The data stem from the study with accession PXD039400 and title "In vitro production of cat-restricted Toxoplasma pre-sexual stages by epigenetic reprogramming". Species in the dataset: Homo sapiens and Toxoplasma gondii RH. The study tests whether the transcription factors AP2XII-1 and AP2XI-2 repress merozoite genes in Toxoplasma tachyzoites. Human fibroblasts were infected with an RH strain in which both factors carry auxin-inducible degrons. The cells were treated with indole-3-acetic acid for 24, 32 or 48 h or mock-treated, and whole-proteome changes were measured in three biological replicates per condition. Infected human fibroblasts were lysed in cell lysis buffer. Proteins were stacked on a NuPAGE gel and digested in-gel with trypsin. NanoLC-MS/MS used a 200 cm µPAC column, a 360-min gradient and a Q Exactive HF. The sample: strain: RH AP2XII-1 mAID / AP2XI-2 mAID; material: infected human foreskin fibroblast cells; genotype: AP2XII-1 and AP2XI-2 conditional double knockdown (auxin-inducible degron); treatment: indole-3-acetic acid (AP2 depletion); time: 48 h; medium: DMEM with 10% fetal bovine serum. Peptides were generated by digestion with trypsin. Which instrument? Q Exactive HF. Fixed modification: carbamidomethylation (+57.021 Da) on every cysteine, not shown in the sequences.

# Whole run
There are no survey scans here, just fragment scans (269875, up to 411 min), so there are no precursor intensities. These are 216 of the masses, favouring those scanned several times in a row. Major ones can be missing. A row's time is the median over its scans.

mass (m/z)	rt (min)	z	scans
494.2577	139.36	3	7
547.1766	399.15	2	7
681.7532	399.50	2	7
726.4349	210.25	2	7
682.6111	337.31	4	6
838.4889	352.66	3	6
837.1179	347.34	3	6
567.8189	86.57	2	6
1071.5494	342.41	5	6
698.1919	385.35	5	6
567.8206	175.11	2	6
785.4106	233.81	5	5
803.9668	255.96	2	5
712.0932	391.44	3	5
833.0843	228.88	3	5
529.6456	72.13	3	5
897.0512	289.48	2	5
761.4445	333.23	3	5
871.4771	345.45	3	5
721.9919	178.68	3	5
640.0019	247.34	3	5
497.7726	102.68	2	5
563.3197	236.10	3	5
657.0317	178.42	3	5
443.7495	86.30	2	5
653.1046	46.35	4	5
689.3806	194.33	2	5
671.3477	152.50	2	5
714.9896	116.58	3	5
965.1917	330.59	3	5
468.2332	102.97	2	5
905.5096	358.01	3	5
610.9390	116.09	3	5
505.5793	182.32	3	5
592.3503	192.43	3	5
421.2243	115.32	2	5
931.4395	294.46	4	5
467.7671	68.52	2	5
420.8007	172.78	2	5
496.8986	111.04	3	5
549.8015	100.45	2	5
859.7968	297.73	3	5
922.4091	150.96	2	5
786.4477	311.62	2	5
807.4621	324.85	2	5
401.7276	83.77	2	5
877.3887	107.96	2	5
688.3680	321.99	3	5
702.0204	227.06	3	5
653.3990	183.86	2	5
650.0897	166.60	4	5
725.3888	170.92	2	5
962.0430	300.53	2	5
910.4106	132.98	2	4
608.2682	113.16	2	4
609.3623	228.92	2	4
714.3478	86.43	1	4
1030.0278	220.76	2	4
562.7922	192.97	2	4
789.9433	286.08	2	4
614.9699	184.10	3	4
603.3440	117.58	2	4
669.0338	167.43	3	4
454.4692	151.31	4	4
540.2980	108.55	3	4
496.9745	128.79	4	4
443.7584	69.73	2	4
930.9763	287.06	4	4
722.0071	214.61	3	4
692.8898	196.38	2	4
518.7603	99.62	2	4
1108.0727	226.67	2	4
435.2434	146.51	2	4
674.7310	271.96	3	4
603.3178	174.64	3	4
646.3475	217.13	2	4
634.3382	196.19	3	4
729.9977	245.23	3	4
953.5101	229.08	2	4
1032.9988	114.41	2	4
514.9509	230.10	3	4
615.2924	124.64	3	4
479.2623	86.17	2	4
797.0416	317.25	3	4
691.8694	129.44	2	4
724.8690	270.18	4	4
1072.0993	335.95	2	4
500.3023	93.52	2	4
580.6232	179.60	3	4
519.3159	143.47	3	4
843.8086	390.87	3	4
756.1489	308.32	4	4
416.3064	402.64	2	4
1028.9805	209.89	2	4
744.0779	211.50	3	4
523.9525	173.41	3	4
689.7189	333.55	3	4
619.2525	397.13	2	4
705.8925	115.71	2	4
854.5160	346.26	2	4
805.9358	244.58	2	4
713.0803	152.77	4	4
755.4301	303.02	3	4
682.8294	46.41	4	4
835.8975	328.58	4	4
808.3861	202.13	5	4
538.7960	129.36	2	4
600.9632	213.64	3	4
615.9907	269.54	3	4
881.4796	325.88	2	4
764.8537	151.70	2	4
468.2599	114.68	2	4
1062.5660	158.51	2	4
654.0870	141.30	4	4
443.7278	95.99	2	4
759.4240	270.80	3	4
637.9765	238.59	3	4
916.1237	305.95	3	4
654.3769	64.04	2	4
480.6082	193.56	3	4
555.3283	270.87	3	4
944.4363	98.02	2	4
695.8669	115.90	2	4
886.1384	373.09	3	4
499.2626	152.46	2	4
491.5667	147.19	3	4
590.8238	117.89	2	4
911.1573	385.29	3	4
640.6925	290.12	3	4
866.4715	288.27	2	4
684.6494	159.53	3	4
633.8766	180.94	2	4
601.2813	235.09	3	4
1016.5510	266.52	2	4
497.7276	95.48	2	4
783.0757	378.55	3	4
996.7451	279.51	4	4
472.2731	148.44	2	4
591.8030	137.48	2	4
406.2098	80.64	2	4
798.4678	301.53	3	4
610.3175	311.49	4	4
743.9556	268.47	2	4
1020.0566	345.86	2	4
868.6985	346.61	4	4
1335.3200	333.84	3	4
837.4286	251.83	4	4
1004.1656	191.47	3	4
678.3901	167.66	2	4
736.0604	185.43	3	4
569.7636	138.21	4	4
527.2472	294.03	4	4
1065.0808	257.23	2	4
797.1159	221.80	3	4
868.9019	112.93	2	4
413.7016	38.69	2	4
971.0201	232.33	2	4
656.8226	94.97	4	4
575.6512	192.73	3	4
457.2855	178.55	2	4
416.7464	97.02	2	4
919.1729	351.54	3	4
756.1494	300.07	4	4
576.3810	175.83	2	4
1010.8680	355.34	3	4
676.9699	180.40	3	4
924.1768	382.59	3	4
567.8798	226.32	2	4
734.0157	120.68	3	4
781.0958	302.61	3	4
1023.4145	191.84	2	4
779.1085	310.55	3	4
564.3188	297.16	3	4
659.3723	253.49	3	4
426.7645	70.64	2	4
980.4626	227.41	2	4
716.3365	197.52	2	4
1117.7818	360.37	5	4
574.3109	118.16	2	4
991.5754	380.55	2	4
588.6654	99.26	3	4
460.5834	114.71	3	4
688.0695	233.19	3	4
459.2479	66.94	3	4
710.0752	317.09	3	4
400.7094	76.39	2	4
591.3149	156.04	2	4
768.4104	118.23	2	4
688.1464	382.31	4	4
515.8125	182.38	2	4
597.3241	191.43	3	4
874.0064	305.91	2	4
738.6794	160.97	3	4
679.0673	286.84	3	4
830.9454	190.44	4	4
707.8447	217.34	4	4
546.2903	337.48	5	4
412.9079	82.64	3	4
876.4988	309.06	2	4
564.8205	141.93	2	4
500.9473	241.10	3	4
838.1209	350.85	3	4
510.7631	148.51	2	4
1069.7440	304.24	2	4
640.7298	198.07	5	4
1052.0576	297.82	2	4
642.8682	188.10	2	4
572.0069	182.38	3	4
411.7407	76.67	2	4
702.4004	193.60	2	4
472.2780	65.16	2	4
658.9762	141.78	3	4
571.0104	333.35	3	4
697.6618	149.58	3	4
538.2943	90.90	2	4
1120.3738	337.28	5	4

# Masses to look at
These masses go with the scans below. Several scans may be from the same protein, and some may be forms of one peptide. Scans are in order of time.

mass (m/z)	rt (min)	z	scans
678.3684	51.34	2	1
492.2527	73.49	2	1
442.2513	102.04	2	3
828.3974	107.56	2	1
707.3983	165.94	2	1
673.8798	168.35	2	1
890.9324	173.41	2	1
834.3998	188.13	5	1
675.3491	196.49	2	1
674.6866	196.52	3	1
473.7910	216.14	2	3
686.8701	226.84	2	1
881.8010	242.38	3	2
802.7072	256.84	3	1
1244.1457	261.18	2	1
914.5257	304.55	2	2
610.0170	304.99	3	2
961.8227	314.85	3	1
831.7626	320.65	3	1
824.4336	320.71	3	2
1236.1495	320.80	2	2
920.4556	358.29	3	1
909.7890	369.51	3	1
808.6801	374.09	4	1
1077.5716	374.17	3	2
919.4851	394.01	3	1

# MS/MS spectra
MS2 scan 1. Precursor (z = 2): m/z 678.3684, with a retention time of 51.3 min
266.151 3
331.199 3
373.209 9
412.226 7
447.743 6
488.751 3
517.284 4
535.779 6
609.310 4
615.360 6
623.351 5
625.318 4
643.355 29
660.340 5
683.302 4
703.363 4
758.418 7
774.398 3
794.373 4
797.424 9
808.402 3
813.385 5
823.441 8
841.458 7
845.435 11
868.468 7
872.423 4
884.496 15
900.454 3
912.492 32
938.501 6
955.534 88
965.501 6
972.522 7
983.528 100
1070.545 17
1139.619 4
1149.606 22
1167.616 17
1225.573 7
What each peak is: 373.209: y4; 412.226: b8-H2O^2+; 447.743: b9-H2O^2+; 615.360: a6; 643.355: b6; 823.441: b8-H2O; 841.458: b8; 884.496: a9; 912.492: b9; 955.534: a10; 983.528: b10; 1139.619: a12; 1149.606: b12-H2O; 1167.616: b12
Ranking:
- RLSTGQPTAAPSVA, probable
Protein: Rhoptry protein ROP5 (TGVEG_442220, V4Z6U8, Toxoplasma gondii)

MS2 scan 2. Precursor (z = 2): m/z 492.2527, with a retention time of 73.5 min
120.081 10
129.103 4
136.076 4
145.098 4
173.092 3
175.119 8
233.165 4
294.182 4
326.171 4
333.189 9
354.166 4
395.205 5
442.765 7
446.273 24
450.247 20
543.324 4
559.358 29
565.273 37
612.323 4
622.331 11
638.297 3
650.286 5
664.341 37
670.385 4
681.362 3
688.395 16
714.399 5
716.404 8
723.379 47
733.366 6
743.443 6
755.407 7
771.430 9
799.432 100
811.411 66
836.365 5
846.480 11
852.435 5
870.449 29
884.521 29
What each peak is: 120.081: imm F; 145.098: a2; 173.092: b2; 175.119: y1; 450.247: y3; 565.273: y4; 664.341: y5; 811.411: y6
Ranking:
- TAFVDFQR, confident
Protein: DNA replication licensing factor MCM2 (BN1205_030920, A0A125YWU4, Toxoplasma gondii)

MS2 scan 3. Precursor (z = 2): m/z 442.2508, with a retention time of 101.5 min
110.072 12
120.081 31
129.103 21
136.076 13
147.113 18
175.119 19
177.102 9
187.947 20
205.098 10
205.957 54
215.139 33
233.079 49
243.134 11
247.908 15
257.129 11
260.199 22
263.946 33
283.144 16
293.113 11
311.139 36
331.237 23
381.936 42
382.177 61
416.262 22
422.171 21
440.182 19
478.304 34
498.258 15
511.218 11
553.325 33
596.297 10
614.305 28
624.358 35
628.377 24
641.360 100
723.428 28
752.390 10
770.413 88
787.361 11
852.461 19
What each peak is: 120.081: imm F; 129.103: y1-H2O; 136.076: imm Y; 147.113: y1; 215.139: a2; 243.134: b2; 260.199: y2; 331.237: y3; 382.177: internal YFA; 422.171: internal EYF-H2O; 440.182: internal EYF; 478.304: y4; 511.218: internal EYFA; 641.360: y5; 752.390: y6-H2O; 770.413: y6
Ranking:
- LEYFALK, confident
Protein: Rhoptry protein ROP5 (TGVEG_442220, V4Z6U8, Toxoplasma gondii)

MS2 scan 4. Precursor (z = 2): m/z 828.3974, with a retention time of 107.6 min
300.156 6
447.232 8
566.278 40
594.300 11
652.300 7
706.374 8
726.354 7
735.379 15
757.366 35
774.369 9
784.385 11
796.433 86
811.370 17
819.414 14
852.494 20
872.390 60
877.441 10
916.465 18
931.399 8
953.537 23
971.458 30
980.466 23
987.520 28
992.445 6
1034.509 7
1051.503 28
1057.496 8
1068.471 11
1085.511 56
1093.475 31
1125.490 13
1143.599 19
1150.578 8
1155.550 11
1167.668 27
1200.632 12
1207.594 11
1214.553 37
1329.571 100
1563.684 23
What each peak is: 447.232: y4; 594.300: y5; 757.366: y6; 784.385: b8; 872.390: y7; 971.458: y8; 1068.471: y9-NH3; 1085.511: y9; 1214.553: y10; 1329.571: y11
Ranking:
- GGVLDENVDYFQGSR, probable
Protein: DNA replication licensing factor MCM2 (BN1205_030920, A0A125YWU4, Toxoplasma gondii)

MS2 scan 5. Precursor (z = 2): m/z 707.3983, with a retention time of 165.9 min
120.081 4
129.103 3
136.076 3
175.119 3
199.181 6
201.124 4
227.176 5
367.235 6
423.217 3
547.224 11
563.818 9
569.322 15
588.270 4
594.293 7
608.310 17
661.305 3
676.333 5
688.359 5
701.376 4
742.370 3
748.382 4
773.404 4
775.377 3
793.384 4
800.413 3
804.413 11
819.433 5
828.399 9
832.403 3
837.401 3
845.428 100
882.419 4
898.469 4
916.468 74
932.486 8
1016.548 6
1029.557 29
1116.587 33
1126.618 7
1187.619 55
What each peak is: 175.119: y1; 199.181: a2; 201.124: internal SI; 227.176: b2; 367.235: b4-H2O; 423.217: y7^2+; 547.224: y4-NH3; 748.382: y6; 828.399: y7-NH3; 845.428: y7; 916.468: y8; 1029.557: y9; 1116.587: y10; 1187.619: y11
Ranking:
- ILASIAPALW(+31.99)GNR, probable
Protein: DNA replication licensing factor MCM2 (BN1205_030920, A0A125YWU4, Toxoplasma gondii)

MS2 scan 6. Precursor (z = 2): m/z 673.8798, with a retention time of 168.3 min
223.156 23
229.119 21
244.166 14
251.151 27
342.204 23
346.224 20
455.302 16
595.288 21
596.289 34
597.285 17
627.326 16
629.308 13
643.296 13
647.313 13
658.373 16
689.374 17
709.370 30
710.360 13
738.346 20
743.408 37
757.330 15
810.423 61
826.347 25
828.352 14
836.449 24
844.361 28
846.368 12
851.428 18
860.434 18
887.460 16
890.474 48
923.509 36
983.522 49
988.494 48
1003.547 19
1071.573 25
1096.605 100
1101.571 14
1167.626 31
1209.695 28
What each peak is: 223.156: a2; 251.151: b2; 346.224: b3-H2O; 658.373: b5; 689.374: y6; 836.449: y7; 860.434: b7; 983.522: y8; 988.494: b8; 1096.605: y9; 1101.571: b9; 1209.695: y10
Ranking:
- HLIFFSDQLVK, confident
Protein: DNA replication licensing factor MCM2 (BN1205_030920, A0A125YWU4, Toxoplasma gondii)

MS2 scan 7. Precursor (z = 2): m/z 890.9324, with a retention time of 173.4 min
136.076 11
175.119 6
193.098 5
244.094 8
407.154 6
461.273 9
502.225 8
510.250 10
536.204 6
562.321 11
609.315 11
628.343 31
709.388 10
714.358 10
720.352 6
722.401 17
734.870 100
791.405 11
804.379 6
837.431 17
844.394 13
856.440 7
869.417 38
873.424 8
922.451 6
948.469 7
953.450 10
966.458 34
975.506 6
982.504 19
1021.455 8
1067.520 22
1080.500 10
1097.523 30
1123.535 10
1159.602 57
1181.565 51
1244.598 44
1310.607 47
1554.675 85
What each peak is: 175.119: y1; 510.250: y4; 609.315: y5; 722.401: y6; 837.431: y7; 948.469: y8-H2O; 1067.520: y9; 1181.565: y10; 1310.607: y11; 1554.675: y13
Ranking:
- IIDEENTEDLVFGMR, probable
Protein: DNA replication licensing factor MCM2 (BN1205_030920, A0A125YWU4, Toxoplasma gondii)

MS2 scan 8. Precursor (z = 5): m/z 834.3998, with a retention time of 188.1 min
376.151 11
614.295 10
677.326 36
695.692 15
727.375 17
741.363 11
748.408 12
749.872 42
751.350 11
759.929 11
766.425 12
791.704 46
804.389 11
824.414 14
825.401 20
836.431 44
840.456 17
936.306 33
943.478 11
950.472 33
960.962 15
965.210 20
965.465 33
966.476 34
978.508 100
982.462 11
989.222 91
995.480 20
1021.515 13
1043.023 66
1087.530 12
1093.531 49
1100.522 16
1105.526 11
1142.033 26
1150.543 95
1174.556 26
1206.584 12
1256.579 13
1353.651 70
What each peak is: 695.692: y17^3+; 741.363: y18^3+; 749.872: y12^2+; 950.472: y7; 1043.023: y17^2+; 1087.530: y8; 1174.556: y9
Ranking:
- DVPDADEDHYLAEYVLTHHQLAHPNISHLENYQQR, possible
Protein: DNA replication licensing factor MCM2 (BN1205_030920, A0A125YWU4, Toxoplasma gondii), if the peptide is right

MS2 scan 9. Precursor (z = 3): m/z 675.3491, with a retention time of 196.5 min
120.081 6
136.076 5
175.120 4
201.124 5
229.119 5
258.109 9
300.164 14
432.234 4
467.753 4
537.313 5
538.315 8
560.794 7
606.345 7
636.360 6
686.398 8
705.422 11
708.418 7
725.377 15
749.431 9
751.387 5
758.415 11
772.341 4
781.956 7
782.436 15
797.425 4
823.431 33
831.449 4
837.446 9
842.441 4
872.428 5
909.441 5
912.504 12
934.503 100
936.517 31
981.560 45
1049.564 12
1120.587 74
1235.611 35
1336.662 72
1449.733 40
What each peak is: 136.076: imm Y; 175.120: y1; 467.753: y7^2+; 560.794: y8^2+; 686.398: b6; 725.377: y11^2+; 831.449: y13^2+; 837.446: y6; 934.503: y7; 1120.587: y8; 1235.611: y9; 1336.662: y10; 1449.733: y11
Ranking:
- ICSVILTDWPYKEELR as its M+2 isotope, probable
Protein: DNA replication licensing factor MCM2 (BN1205_030920, A0A125YWU4, Toxoplasma gondii)

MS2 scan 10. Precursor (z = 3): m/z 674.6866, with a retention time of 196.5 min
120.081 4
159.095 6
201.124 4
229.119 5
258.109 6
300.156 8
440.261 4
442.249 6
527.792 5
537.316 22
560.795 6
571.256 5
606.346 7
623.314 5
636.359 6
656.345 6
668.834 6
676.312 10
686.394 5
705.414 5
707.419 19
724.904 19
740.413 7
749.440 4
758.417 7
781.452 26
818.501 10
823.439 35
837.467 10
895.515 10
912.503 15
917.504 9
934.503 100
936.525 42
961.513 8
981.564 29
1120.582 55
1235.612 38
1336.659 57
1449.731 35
What each peak is: 560.795: y8^2+; 668.834: y10^2+; 686.394: b6; 934.503: y7; 1120.582: y8; 1235.612: y9; 1336.659: y10
Ranking:
- ICSVILTDWPYKEELR, probable
Protein: DNA replication licensing factor MCM2 (BN1205_030920, A0A125YWU4, Toxoplasma gondii)

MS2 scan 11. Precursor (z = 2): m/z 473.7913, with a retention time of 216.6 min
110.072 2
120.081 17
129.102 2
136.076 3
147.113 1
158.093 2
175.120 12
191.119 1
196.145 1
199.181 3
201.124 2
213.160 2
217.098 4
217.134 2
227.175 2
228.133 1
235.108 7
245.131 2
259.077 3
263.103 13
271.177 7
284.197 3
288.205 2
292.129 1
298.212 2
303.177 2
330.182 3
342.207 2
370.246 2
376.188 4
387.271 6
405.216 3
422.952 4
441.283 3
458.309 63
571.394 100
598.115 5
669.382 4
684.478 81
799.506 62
What each peak is: 120.081: imm F; 158.093: y1-NH3; 175.120: y1; 199.181: internal II-CO; 213.160: internal VL; 227.175: internal II; 235.108: a2; 263.103: b2; 271.177: y2-NH3; 284.197: internal IAV; 288.205: y2; 298.212: internal IIA; 370.246: y3-NH3; 376.188: b3; 387.271: y3; 441.283: y4-NH3; 458.309: y4; 571.394: y5; 684.478: y6; 799.506: y7
Ranking:
- FDIIAVLR, confident
Protein: DNA replication licensing factor MCM2 (BN1205_030920, A0A125YWU4, Toxoplasma gondii)

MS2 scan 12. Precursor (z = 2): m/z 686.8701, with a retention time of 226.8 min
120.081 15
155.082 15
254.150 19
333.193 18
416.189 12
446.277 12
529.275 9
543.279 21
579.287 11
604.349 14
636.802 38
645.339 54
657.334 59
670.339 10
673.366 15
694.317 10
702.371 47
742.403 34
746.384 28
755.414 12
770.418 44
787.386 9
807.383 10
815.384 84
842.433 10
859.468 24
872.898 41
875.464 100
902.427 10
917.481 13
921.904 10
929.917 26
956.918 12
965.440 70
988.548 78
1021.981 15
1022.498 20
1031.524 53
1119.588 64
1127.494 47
What each peak is: 155.082: b2; 254.150: b3; 333.193: y2; 446.277: y3; 604.349: y5; 875.464: y8; 988.548: y9; 1119.588: y10
Ranking:
- GPVMLGDVSALWK, confident
Protein: Rhoptry protein ROP5 (TGVEG_442220, V4Z6U8, Toxoplasma gondii)

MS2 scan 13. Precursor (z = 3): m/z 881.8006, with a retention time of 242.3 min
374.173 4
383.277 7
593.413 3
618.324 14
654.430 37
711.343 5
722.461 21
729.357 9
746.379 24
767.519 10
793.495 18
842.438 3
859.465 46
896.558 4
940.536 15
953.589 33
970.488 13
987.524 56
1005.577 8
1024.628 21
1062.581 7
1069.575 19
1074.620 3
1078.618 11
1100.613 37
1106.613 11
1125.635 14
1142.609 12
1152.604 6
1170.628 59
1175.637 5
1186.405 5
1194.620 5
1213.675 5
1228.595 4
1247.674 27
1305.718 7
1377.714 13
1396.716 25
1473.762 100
What each peak is: 374.173: internal PEF; 383.277: b3; 593.413: b5; 618.324: y5; 722.461: b6; 729.357: y6-NH3; 746.379: y6; 793.495: b7; 842.438: y7-NH3; 859.465: y7; 940.536: b8; 970.488: y8-NH3; 987.524: y8; 1005.577: b9-CH4SO; 1069.575: b9; 1100.613: y9; 1152.604: b10-H2O; 1170.628: b10; 1247.674: y10; 1396.716: b12; 1473.762: y12
Ranking:
- RLLPLEAM(+15.99)ETPEFLQLQNEISR, confident
Protein: Rhoptry protein ROP5 (TGVEG_442220, V4Z6U8, Toxoplasma gondii)

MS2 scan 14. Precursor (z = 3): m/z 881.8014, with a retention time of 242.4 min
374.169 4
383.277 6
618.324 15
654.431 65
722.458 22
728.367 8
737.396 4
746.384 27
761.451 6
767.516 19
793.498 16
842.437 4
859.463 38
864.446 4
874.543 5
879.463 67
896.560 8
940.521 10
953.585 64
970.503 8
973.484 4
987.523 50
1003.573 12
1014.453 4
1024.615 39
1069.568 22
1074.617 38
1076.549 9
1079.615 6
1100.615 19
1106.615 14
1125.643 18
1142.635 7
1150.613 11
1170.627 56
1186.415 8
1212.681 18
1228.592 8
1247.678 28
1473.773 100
The same precursor as scan 13 and at about the same time. Shared peaks include that scan's b10, y5, y6, y7, y8, y9, y10 and y12.
What each peak is: 374.169: internal PEF; 383.277: b3; 618.324: y5; 722.458: b6; 728.367: y6-H2O; 737.396: y12^2+; 746.384: y6; 793.498: b7; 842.437: y7-NH3; 859.463: y7; 940.521: b8; 970.503: y8-NH3; 987.523: y8; 1069.568: b9; 1100.615: y9; 1142.635: a10; 1170.627: b10; 1247.678: y10; 1473.773: y12
Ranking:
- RLLPLEAM(+15.99)ETPEFLQLQNEISR, confident
Protein: Rhoptry protein ROP5 (TGVEG_442220, V4Z6U8, Toxoplasma gondii)

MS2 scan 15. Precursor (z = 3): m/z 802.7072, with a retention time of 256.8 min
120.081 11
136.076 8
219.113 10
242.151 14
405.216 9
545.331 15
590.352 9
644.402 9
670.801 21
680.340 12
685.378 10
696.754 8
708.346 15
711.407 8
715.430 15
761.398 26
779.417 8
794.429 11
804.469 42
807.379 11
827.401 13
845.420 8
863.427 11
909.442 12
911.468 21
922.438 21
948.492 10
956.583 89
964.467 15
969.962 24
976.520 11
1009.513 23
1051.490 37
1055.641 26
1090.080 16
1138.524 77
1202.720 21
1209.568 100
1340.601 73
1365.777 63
What each peak is: 120.081: imm F; 136.076: imm Y; 219.113: b2; 670.801: y11^2+; 680.340: b6; 827.401: y6; 964.467: y7; 1051.490: y8; 1138.524: y9; 1209.568: y10; 1340.601: y11
Ranking:
- FAAYQVEAWMASSHFTEQFR, probable
Protein: DNA replication licensing factor MCM2 (BN1205_030920, A0A125YWU4, Toxoplasma gondii)

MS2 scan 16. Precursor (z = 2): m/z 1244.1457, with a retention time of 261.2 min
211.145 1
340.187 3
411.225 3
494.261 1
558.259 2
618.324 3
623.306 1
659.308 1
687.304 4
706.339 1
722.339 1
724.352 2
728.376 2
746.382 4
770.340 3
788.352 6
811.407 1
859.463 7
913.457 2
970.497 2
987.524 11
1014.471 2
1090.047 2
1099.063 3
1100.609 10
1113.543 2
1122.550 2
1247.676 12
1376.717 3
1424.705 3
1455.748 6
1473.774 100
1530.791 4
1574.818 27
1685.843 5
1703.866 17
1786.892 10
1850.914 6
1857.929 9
Compared with scan 13, the neutral mass is about 156.10 Da lighter. The peaks in common include scan 13's y5, y6, y7, y8, y9, y10 and y12.
What each peak is: 211.145: internal LP; 340.187: internal PLE; 411.225: internal PLEA; 558.259: internal PLEAM(+15.99); 618.324: y5; 687.304: internal PLEAM(+15.99)E; 728.376: y6-H2O; 746.382: y6; 859.463: y7; 970.497: y8-NH3; 987.524: y8; 1100.609: y9; 1122.550: y19-NH3^2+; 1247.676: y10; 1376.717: y11; 1455.748: y12-H2O; 1473.774: y12; 1574.818: y13; 1685.843: y14-H2O; 1703.866: y14; 1786.892: y15-CH4SO; 1850.914: y15; 1857.929: y16-CH4SO
Ranking:
- LLPLEAM(+15.99)ETPEFLQLQNEISR, confident
Protein: Rhoptry protein ROP5 (TGVEG_442220, V4Z6U8, Toxoplasma gondii)

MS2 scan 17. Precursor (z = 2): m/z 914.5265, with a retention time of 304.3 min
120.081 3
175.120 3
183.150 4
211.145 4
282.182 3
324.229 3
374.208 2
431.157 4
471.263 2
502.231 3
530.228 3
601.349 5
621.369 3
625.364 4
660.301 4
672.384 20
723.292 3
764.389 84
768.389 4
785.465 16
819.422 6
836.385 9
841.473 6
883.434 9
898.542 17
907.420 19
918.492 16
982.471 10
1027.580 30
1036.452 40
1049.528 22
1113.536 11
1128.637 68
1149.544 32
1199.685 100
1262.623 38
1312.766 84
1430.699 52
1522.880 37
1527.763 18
What each peak is: 120.081: imm F; 175.120: y1; 183.150: internal PI-CO; 211.145: internal PI; 324.229: internal PIL; 601.349: y5; 672.384: y6; 785.465: y7; 898.542: y8; 1027.580: y9; 1128.637: y10; 1199.685: y11; 1312.766: y12; 1522.880: y14
Ranking:
- TGFPILATEILANNVVR, confident
Protein: DNA replication licensing factor MCM2 (BN1205_030920, A0A125YWU4, Toxoplasma gondii)

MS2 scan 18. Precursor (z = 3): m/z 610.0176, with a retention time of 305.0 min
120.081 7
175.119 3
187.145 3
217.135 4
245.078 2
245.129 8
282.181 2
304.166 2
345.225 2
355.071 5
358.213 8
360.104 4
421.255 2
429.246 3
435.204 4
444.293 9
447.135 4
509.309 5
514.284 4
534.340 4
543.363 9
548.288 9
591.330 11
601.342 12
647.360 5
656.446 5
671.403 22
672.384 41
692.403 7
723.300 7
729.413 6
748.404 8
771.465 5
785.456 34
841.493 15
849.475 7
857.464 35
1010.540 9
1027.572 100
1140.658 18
The same neutral mass as scan 17, in a different charge state. Recurring here: scan 17's y1, y5, y6, y7 and y9.
What each peak is: 120.081: imm F; 175.119: y1; 217.135: internal FP-CO; 245.129: internal FP; 358.213: internal FPI; 591.330: y11-H2O^2+; 601.342: y5; 672.384: y6; 785.456: y7; 1027.572: y9
Ranking:
- TGFPILATEILANNVVR, probable
Protein: DNA replication licensing factor MCM2 (BN1205_030920, A0A125YWU4, Toxoplasma gondii)
Likely interfering peptide: MSDEDLLGIADHLVFR/3 at m/z 610.98, with 421.255: y3; 534.340: y4; 671.403: y5; 857.464: y7; 1140.658: y10

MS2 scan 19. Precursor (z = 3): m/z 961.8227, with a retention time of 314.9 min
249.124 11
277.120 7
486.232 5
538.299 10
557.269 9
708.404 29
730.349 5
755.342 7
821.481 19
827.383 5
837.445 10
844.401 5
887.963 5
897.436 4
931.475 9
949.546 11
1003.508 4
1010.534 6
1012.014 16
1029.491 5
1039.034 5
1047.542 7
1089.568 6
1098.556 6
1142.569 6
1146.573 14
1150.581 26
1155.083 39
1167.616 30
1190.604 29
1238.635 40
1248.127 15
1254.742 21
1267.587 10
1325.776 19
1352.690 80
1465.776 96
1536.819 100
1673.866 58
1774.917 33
What each peak is: 249.124: a2; 277.120: b2; 486.232: b4-H2O; 538.299: y4; 557.269: b5-H2O; 708.404: y6; 821.481: y7; 837.445: y14^2+; 887.963: y15^2+; 949.546: y8; 1003.508: y17-NH3^2+; 1012.014: y17^2+; 1039.034: y18-NH3^2+; 1047.542: y18^2+; 1089.568: y19-NH3^2+; 1146.573: y20-NH3^2+; 1150.581: y9-NH3; 1155.083: y20^2+; 1167.616: y9; 1190.604: y21^2+; 1238.635: y10; 1352.690: y11; 1465.776: y12; 1536.819: y13; 1673.866: y14; 1774.917: y15
Ranking:
- EFLNANTATFTHALNAW(+31.99)QLGLSIYR, probable
Protein: Rhoptry protein ROP5 (TGVEG_442220, V4Z6U8, Toxoplasma gondii)

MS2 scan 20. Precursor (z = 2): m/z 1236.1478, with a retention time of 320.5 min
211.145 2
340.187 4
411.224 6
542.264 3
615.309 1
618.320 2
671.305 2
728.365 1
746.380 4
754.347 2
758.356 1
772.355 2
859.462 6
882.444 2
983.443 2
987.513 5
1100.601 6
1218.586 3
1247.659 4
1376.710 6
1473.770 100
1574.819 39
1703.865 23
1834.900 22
Compared with scan 16, this peptide measures about 16.00 Da lighter. The peaks in common include that scan's y7, y8, y9, y10, y11, y12, y13 and y14. Moved by the same mass: scan 16's y15 to 1834.900.
What each peak is: 211.145: internal LP; 340.187: internal PLE; 411.224: internal PLEA; 542.264: internal PLEAM; 615.309: internal PEFLQ; 618.320: y5; 671.305: internal PLEAME; 728.365: y6-H2O; 746.380: y6; 859.462: y7; 987.513: y8; 1100.601: y9; 1247.659: y10; 1376.710: y11; 1473.770: y12; 1574.819: y13; 1703.865: y14; 1834.900: y15
Ranking:
- LLPLEAMETPEFLQLQNEISR, confident
Protein: Rhoptry protein ROP5 (TGVEG_442220, V4Z6U8, Toxoplasma gondii)

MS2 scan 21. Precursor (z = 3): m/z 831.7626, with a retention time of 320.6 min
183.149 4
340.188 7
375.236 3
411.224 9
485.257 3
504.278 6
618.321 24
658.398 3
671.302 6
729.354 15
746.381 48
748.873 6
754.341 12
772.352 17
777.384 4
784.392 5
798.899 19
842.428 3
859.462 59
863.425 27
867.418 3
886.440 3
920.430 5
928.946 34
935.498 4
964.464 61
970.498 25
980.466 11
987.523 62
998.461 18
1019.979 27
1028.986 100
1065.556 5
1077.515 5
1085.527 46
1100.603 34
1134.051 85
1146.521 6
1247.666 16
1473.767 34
Compared with scan 20, this peptide measures about 21.98 Da heavier. Recurring here: that scan's y5, y6, y7, y8, y9, y10 and y12.
What each peak is: 340.188: internal PLE; 375.236: y3; 411.224: internal PLEA; 485.257: y8-H2O^2+; 504.278: y4; 618.321: y5; 729.354: y6-NH3; 746.381: y6; 859.462: y7; 863.425: y14^2+; 920.430: y15-NH3^2+; 928.946: y15^2+; 964.464: y16^2+; 970.498: y8-NH3; 987.523: y8; 1019.979: y17-H2O^2+; 1028.986: y17^2+; 1085.527: y18^2+; 1100.603: y9; 1134.051: y19^2+; 1247.666: y10; 1473.767: y12
Ranking:
- LLPLEAMETPEFLQLQNEISR with a sodium ion in place of a proton (+21.982 Da) (unlocalised), probable
Protein: Rhoptry protein ROP5 (TGVEG_442220, V4Z6U8, Toxoplasma gondii)

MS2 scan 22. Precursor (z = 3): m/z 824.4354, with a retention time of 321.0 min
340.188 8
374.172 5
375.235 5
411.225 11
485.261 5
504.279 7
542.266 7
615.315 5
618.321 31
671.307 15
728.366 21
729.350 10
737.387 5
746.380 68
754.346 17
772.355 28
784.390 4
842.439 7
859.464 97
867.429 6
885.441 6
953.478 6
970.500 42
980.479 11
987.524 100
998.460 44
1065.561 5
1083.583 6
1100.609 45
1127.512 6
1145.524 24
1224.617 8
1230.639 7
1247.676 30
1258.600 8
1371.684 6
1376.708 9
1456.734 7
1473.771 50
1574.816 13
Same neutral mass as scan 20, in a different charge state and at about the same time. Recurring here: that scan's y6, y7, y8, y9, y10, y11, y12 and y13.
What each peak is: 340.188: internal PLE; 374.172: internal PEF; 375.235: y3; 411.225: internal PLEA; 485.261: y8-H2O^2+; 504.279: y4; 542.266: internal PLEAM; 615.315: internal PEFLQ; 618.321: y5; 671.307: internal PLEAME; 728.366: y6-H2O; 729.350: y6-NH3; 737.387: y12^2+; 746.380: y6; 842.439: y7-NH3; 859.464: y7; 953.478: y16^2+; 970.500: y8-NH3; 987.524: y8; 1083.583: y9-NH3; 1100.609: y9; 1224.617: b11; 1230.639: y10-NH3; 1247.676: y10; 1371.684: b12; 1376.708: y11; 1456.734: y12-NH3; 1473.771: y12; 1574.816: y13
Ranking:
- LLPLEAMETPEFLQLQNEISR, confident
Protein: Rhoptry protein ROP5 (TGVEG_442220, V4Z6U8, Toxoplasma gondii)

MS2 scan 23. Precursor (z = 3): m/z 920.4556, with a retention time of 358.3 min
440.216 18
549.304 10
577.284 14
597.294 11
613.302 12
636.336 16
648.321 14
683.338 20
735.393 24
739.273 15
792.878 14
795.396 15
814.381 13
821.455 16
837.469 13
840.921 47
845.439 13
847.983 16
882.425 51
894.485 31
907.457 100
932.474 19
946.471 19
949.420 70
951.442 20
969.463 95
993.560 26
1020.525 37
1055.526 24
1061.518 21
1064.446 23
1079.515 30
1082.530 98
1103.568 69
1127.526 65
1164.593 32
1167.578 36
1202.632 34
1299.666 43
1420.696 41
What each peak is: 440.216: internal PDNL; 549.304: y4; 636.336: y5; 735.393: y6; 840.921: y15^2+; 907.457: y8; 1020.525: y9; 1061.518: b9-H2O; 1079.515: b9; 1103.568: y10-CH4SO; 1167.578: y10; 1420.696: y13
Ranking:
- FTPDNLFLMPYGPVM(+15.99)LGDVSALW(+31.99)K, possible
Protein: Rhoptry protein ROP5 (TGVEG_442220, V4Z6U8, Toxoplasma gondii), if the peptide is right

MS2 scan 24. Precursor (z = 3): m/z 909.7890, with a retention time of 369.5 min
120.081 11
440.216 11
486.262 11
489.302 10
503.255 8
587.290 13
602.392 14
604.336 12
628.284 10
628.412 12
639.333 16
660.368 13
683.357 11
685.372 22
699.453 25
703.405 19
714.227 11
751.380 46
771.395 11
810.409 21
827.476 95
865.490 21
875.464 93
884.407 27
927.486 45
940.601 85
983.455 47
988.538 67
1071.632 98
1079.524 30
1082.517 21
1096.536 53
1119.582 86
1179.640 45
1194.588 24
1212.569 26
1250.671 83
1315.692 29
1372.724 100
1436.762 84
Against scan 12, this peptide measures about 1354.62 Da heavier. The peaks in common include scan 12's y5, y8, y9 and y10.
What each peak is: 120.081: imm F; 486.262: y9-NH3^2+; 604.336: y5; 703.405: y6; 875.464: y8; 988.538: y9; 1119.582: y10; 1315.692: y12; 1372.724: y13
Ranking:
- FTPDNLFLM(+15.99)PYGPVMLGDVSALWK, probable
Protein: Rhoptry protein ROP5 (TGVEG_442220, V4Z6U8, Toxoplasma gondii)

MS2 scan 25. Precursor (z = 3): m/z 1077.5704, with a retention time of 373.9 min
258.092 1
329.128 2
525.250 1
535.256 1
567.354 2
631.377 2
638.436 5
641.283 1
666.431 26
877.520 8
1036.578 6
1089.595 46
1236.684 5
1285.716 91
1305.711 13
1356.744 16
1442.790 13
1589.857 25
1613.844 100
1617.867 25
What each peak is: 258.092: internal PC; 329.128: internal PCA; 525.250: internal PCAPV; 631.377: y5; 638.436: a6; 666.431: b6; 877.520: y7; 1036.578: b10; 1089.595: y9; 1236.684: b12; 1285.716: y11; 1305.711: b13-H2O; 1356.744: y12; 1613.844: y14; 1617.867: b15
Ranking:
- RPSLLVPGTDSLSFFPCAPVPDFVETLIR, probable
Protein: Rhoptry protein ROP5 (TGVEG_442220, V4Z6U8, Toxoplasma gondii)

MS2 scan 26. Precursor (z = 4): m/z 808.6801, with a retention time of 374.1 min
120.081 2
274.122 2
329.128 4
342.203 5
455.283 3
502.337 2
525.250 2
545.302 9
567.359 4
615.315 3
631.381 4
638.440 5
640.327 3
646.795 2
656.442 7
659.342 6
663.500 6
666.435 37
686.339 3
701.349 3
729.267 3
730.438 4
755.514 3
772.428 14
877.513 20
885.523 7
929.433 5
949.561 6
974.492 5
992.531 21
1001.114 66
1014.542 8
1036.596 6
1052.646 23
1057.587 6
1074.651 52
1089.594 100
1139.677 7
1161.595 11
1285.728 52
What each peak is: 120.081: imm F; 329.128: internal PCA; 502.337: y4; 525.250: internal PCAPV; 545.302: y9^2+; 567.359: b5; 631.381: y5; 638.440: a6; 666.435: b6; 730.438: y6; 877.513: y7; 992.531: y8; 1036.596: b10; 1089.594: y9; 1285.728: y11
Ranking:
- RPSLLVPGTDSLSFFPCAPVPDFVETLIR as its M+1 isotope, probable
Protein: Rhoptry protein ROP5 (TGVEG_442220, V4Z6U8, Toxoplasma gondii)

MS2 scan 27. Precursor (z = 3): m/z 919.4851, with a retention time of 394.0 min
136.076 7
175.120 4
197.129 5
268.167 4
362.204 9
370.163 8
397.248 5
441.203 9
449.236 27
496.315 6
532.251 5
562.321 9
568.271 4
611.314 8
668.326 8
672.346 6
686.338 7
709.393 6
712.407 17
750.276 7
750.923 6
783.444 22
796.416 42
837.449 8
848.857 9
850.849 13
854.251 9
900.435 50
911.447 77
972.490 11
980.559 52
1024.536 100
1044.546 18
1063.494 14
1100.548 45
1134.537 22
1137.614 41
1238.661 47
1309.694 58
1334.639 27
What each peak is: 136.076: imm Y; 197.129: internal PV; 362.204: y3; 397.248: b4; 449.236: y4; 496.315: b5; 562.321: y5; 611.314: y11-NH3^2+; 709.393: y6; 796.416: y7; 911.447: y8; 1024.536: y9; 1100.548: b11; 1137.614: y10; 1238.661: y11; 1309.694: y12; 1334.639: b13
Ranking:
- LSPVVSSTDVDYAIATLLDSFISSQK, confident
Protein: DNA replication licensing factor MCM2 (BN1205_030920, A0A125YWU4, Toxoplasma gondii)

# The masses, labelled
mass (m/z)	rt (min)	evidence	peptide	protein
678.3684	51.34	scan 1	RLSTGQPTAAPSVA	Rhoptry protein ROP5 (V4Z6U8)
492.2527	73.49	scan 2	TAFVDFQR	DNA replication licensing factor MCM2 (A0A125YWU4)
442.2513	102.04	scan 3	LEYFALK	Rhoptry protein ROP5 (V4Z6U8)
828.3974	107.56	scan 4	GGVLDENVDYFQGSR	DNA replication licensing factor MCM2 (A0A125YWU4)
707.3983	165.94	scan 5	ILASIAPALW(+31.99)GNR	DNA replication licensing factor MCM2 (A0A125YWU4)
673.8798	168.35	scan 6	HLIFFSDQLVK	DNA replication licensing factor MCM2 (A0A125YWU4)
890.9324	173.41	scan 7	IIDEENTEDLVFGMR	DNA replication licensing factor MCM2 (A0A125YWU4)
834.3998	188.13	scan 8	DVPDADEDHYLAEYVLTHHQLAHPNISHLENYQQR (uncertain)	DNA replication licensing factor MCM2 (A0A125YWU4), if the peptide is right
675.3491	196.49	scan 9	ICSVILTDWPYKEELR as its M+2 isotope	DNA replication licensing factor MCM2 (A0A125YWU4)
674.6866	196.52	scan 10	ICSVILTDWPYKEELR	DNA replication licensing factor MCM2 (A0A125YWU4)
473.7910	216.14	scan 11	FDIIAVLR	DNA replication licensing factor MCM2 (A0A125YWU4)
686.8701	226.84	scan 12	GPVMLGDVSALWK	Rhoptry protein ROP5 (V4Z6U8)
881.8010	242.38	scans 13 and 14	RLLPLEAM(+15.99)ETPEFLQLQNEISR	Rhoptry protein ROP5 (V4Z6U8)
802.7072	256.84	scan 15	FAAYQVEAWMASSHFTEQFR	DNA replication licensing factor MCM2 (A0A125YWU4)
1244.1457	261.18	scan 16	LLPLEAM(+15.99)ETPEFLQLQNEISR	Rhoptry protein ROP5 (V4Z6U8)
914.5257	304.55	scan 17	TGFPILATEILANNVVR	DNA replication licensing factor MCM2 (A0A125YWU4)
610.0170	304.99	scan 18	TGFPILATEILANNVVR	DNA replication licensing factor MCM2 (A0A125YWU4)
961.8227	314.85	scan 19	EFLNANTATFTHALNAW(+31.99)QLGLSIYR	Rhoptry protein ROP5 (V4Z6U8)
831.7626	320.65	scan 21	LLPLEAMETPEFLQLQNEISR with a sodium ion in place of a proton (+21.982 Da); the site is not settled	Rhoptry protein ROP5 (V4Z6U8)
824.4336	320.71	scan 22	LLPLEAMETPEFLQLQNEISR	Rhoptry protein ROP5 (V4Z6U8)
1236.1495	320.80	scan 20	LLPLEAMETPEFLQLQNEISR	Rhoptry protein ROP5 (V4Z6U8)
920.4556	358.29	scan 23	FTPDNLFLMPYGPVM(+15.99)LGDVSALW(+31.99)K (only a guess)	Rhoptry protein ROP5 (V4Z6U8), if the peptide is right
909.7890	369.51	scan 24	FTPDNLFLM(+15.99)PYGPVMLGDVSALWK	Rhoptry protein ROP5 (V4Z6U8)
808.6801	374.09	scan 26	RPSLLVPGTDSLSFFPCAPVPDFVETLIR as its M+1 isotope	Rhoptry protein ROP5 (V4Z6U8)
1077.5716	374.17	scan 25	RPSLLVPGTDSLSFFPCAPVPDFVETLIR	Rhoptry protein ROP5 (V4Z6U8)
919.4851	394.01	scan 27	LSPVVSSTDVDYAIATLLDSFISSQK	DNA replication licensing factor MCM2 (A0A125YWU4)

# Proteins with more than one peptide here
- Scans 1, 3, 12, 13, 14, 16, 19, 20, 21, 22, 24, 25 and 26: 8 peptides of Rhoptry protein ROP5 (TGVEG_442220, V4Z6U8, Toxoplasma gondii). These scans cover residues 257-263, 390-413, 431-455, 476-504 and 514-549 of its 549 residues. Scan 23 may belong here too.
- Scans 2, 4, 5, 6, 7, 9, 10, 11, 15, 17, 18 and 27: 10 peptides of DNA replication licensing factor MCM2 (BN1205_030920, A0A125YWU4, Toxoplasma gondii). These scans cover residues 49-63, 79-93, 297-307, 340-355, 431-438, 493-509, 539-551, 770-777, 899-924 and 1004-1023 of its 1049 residues. Scan 8 may belong here too.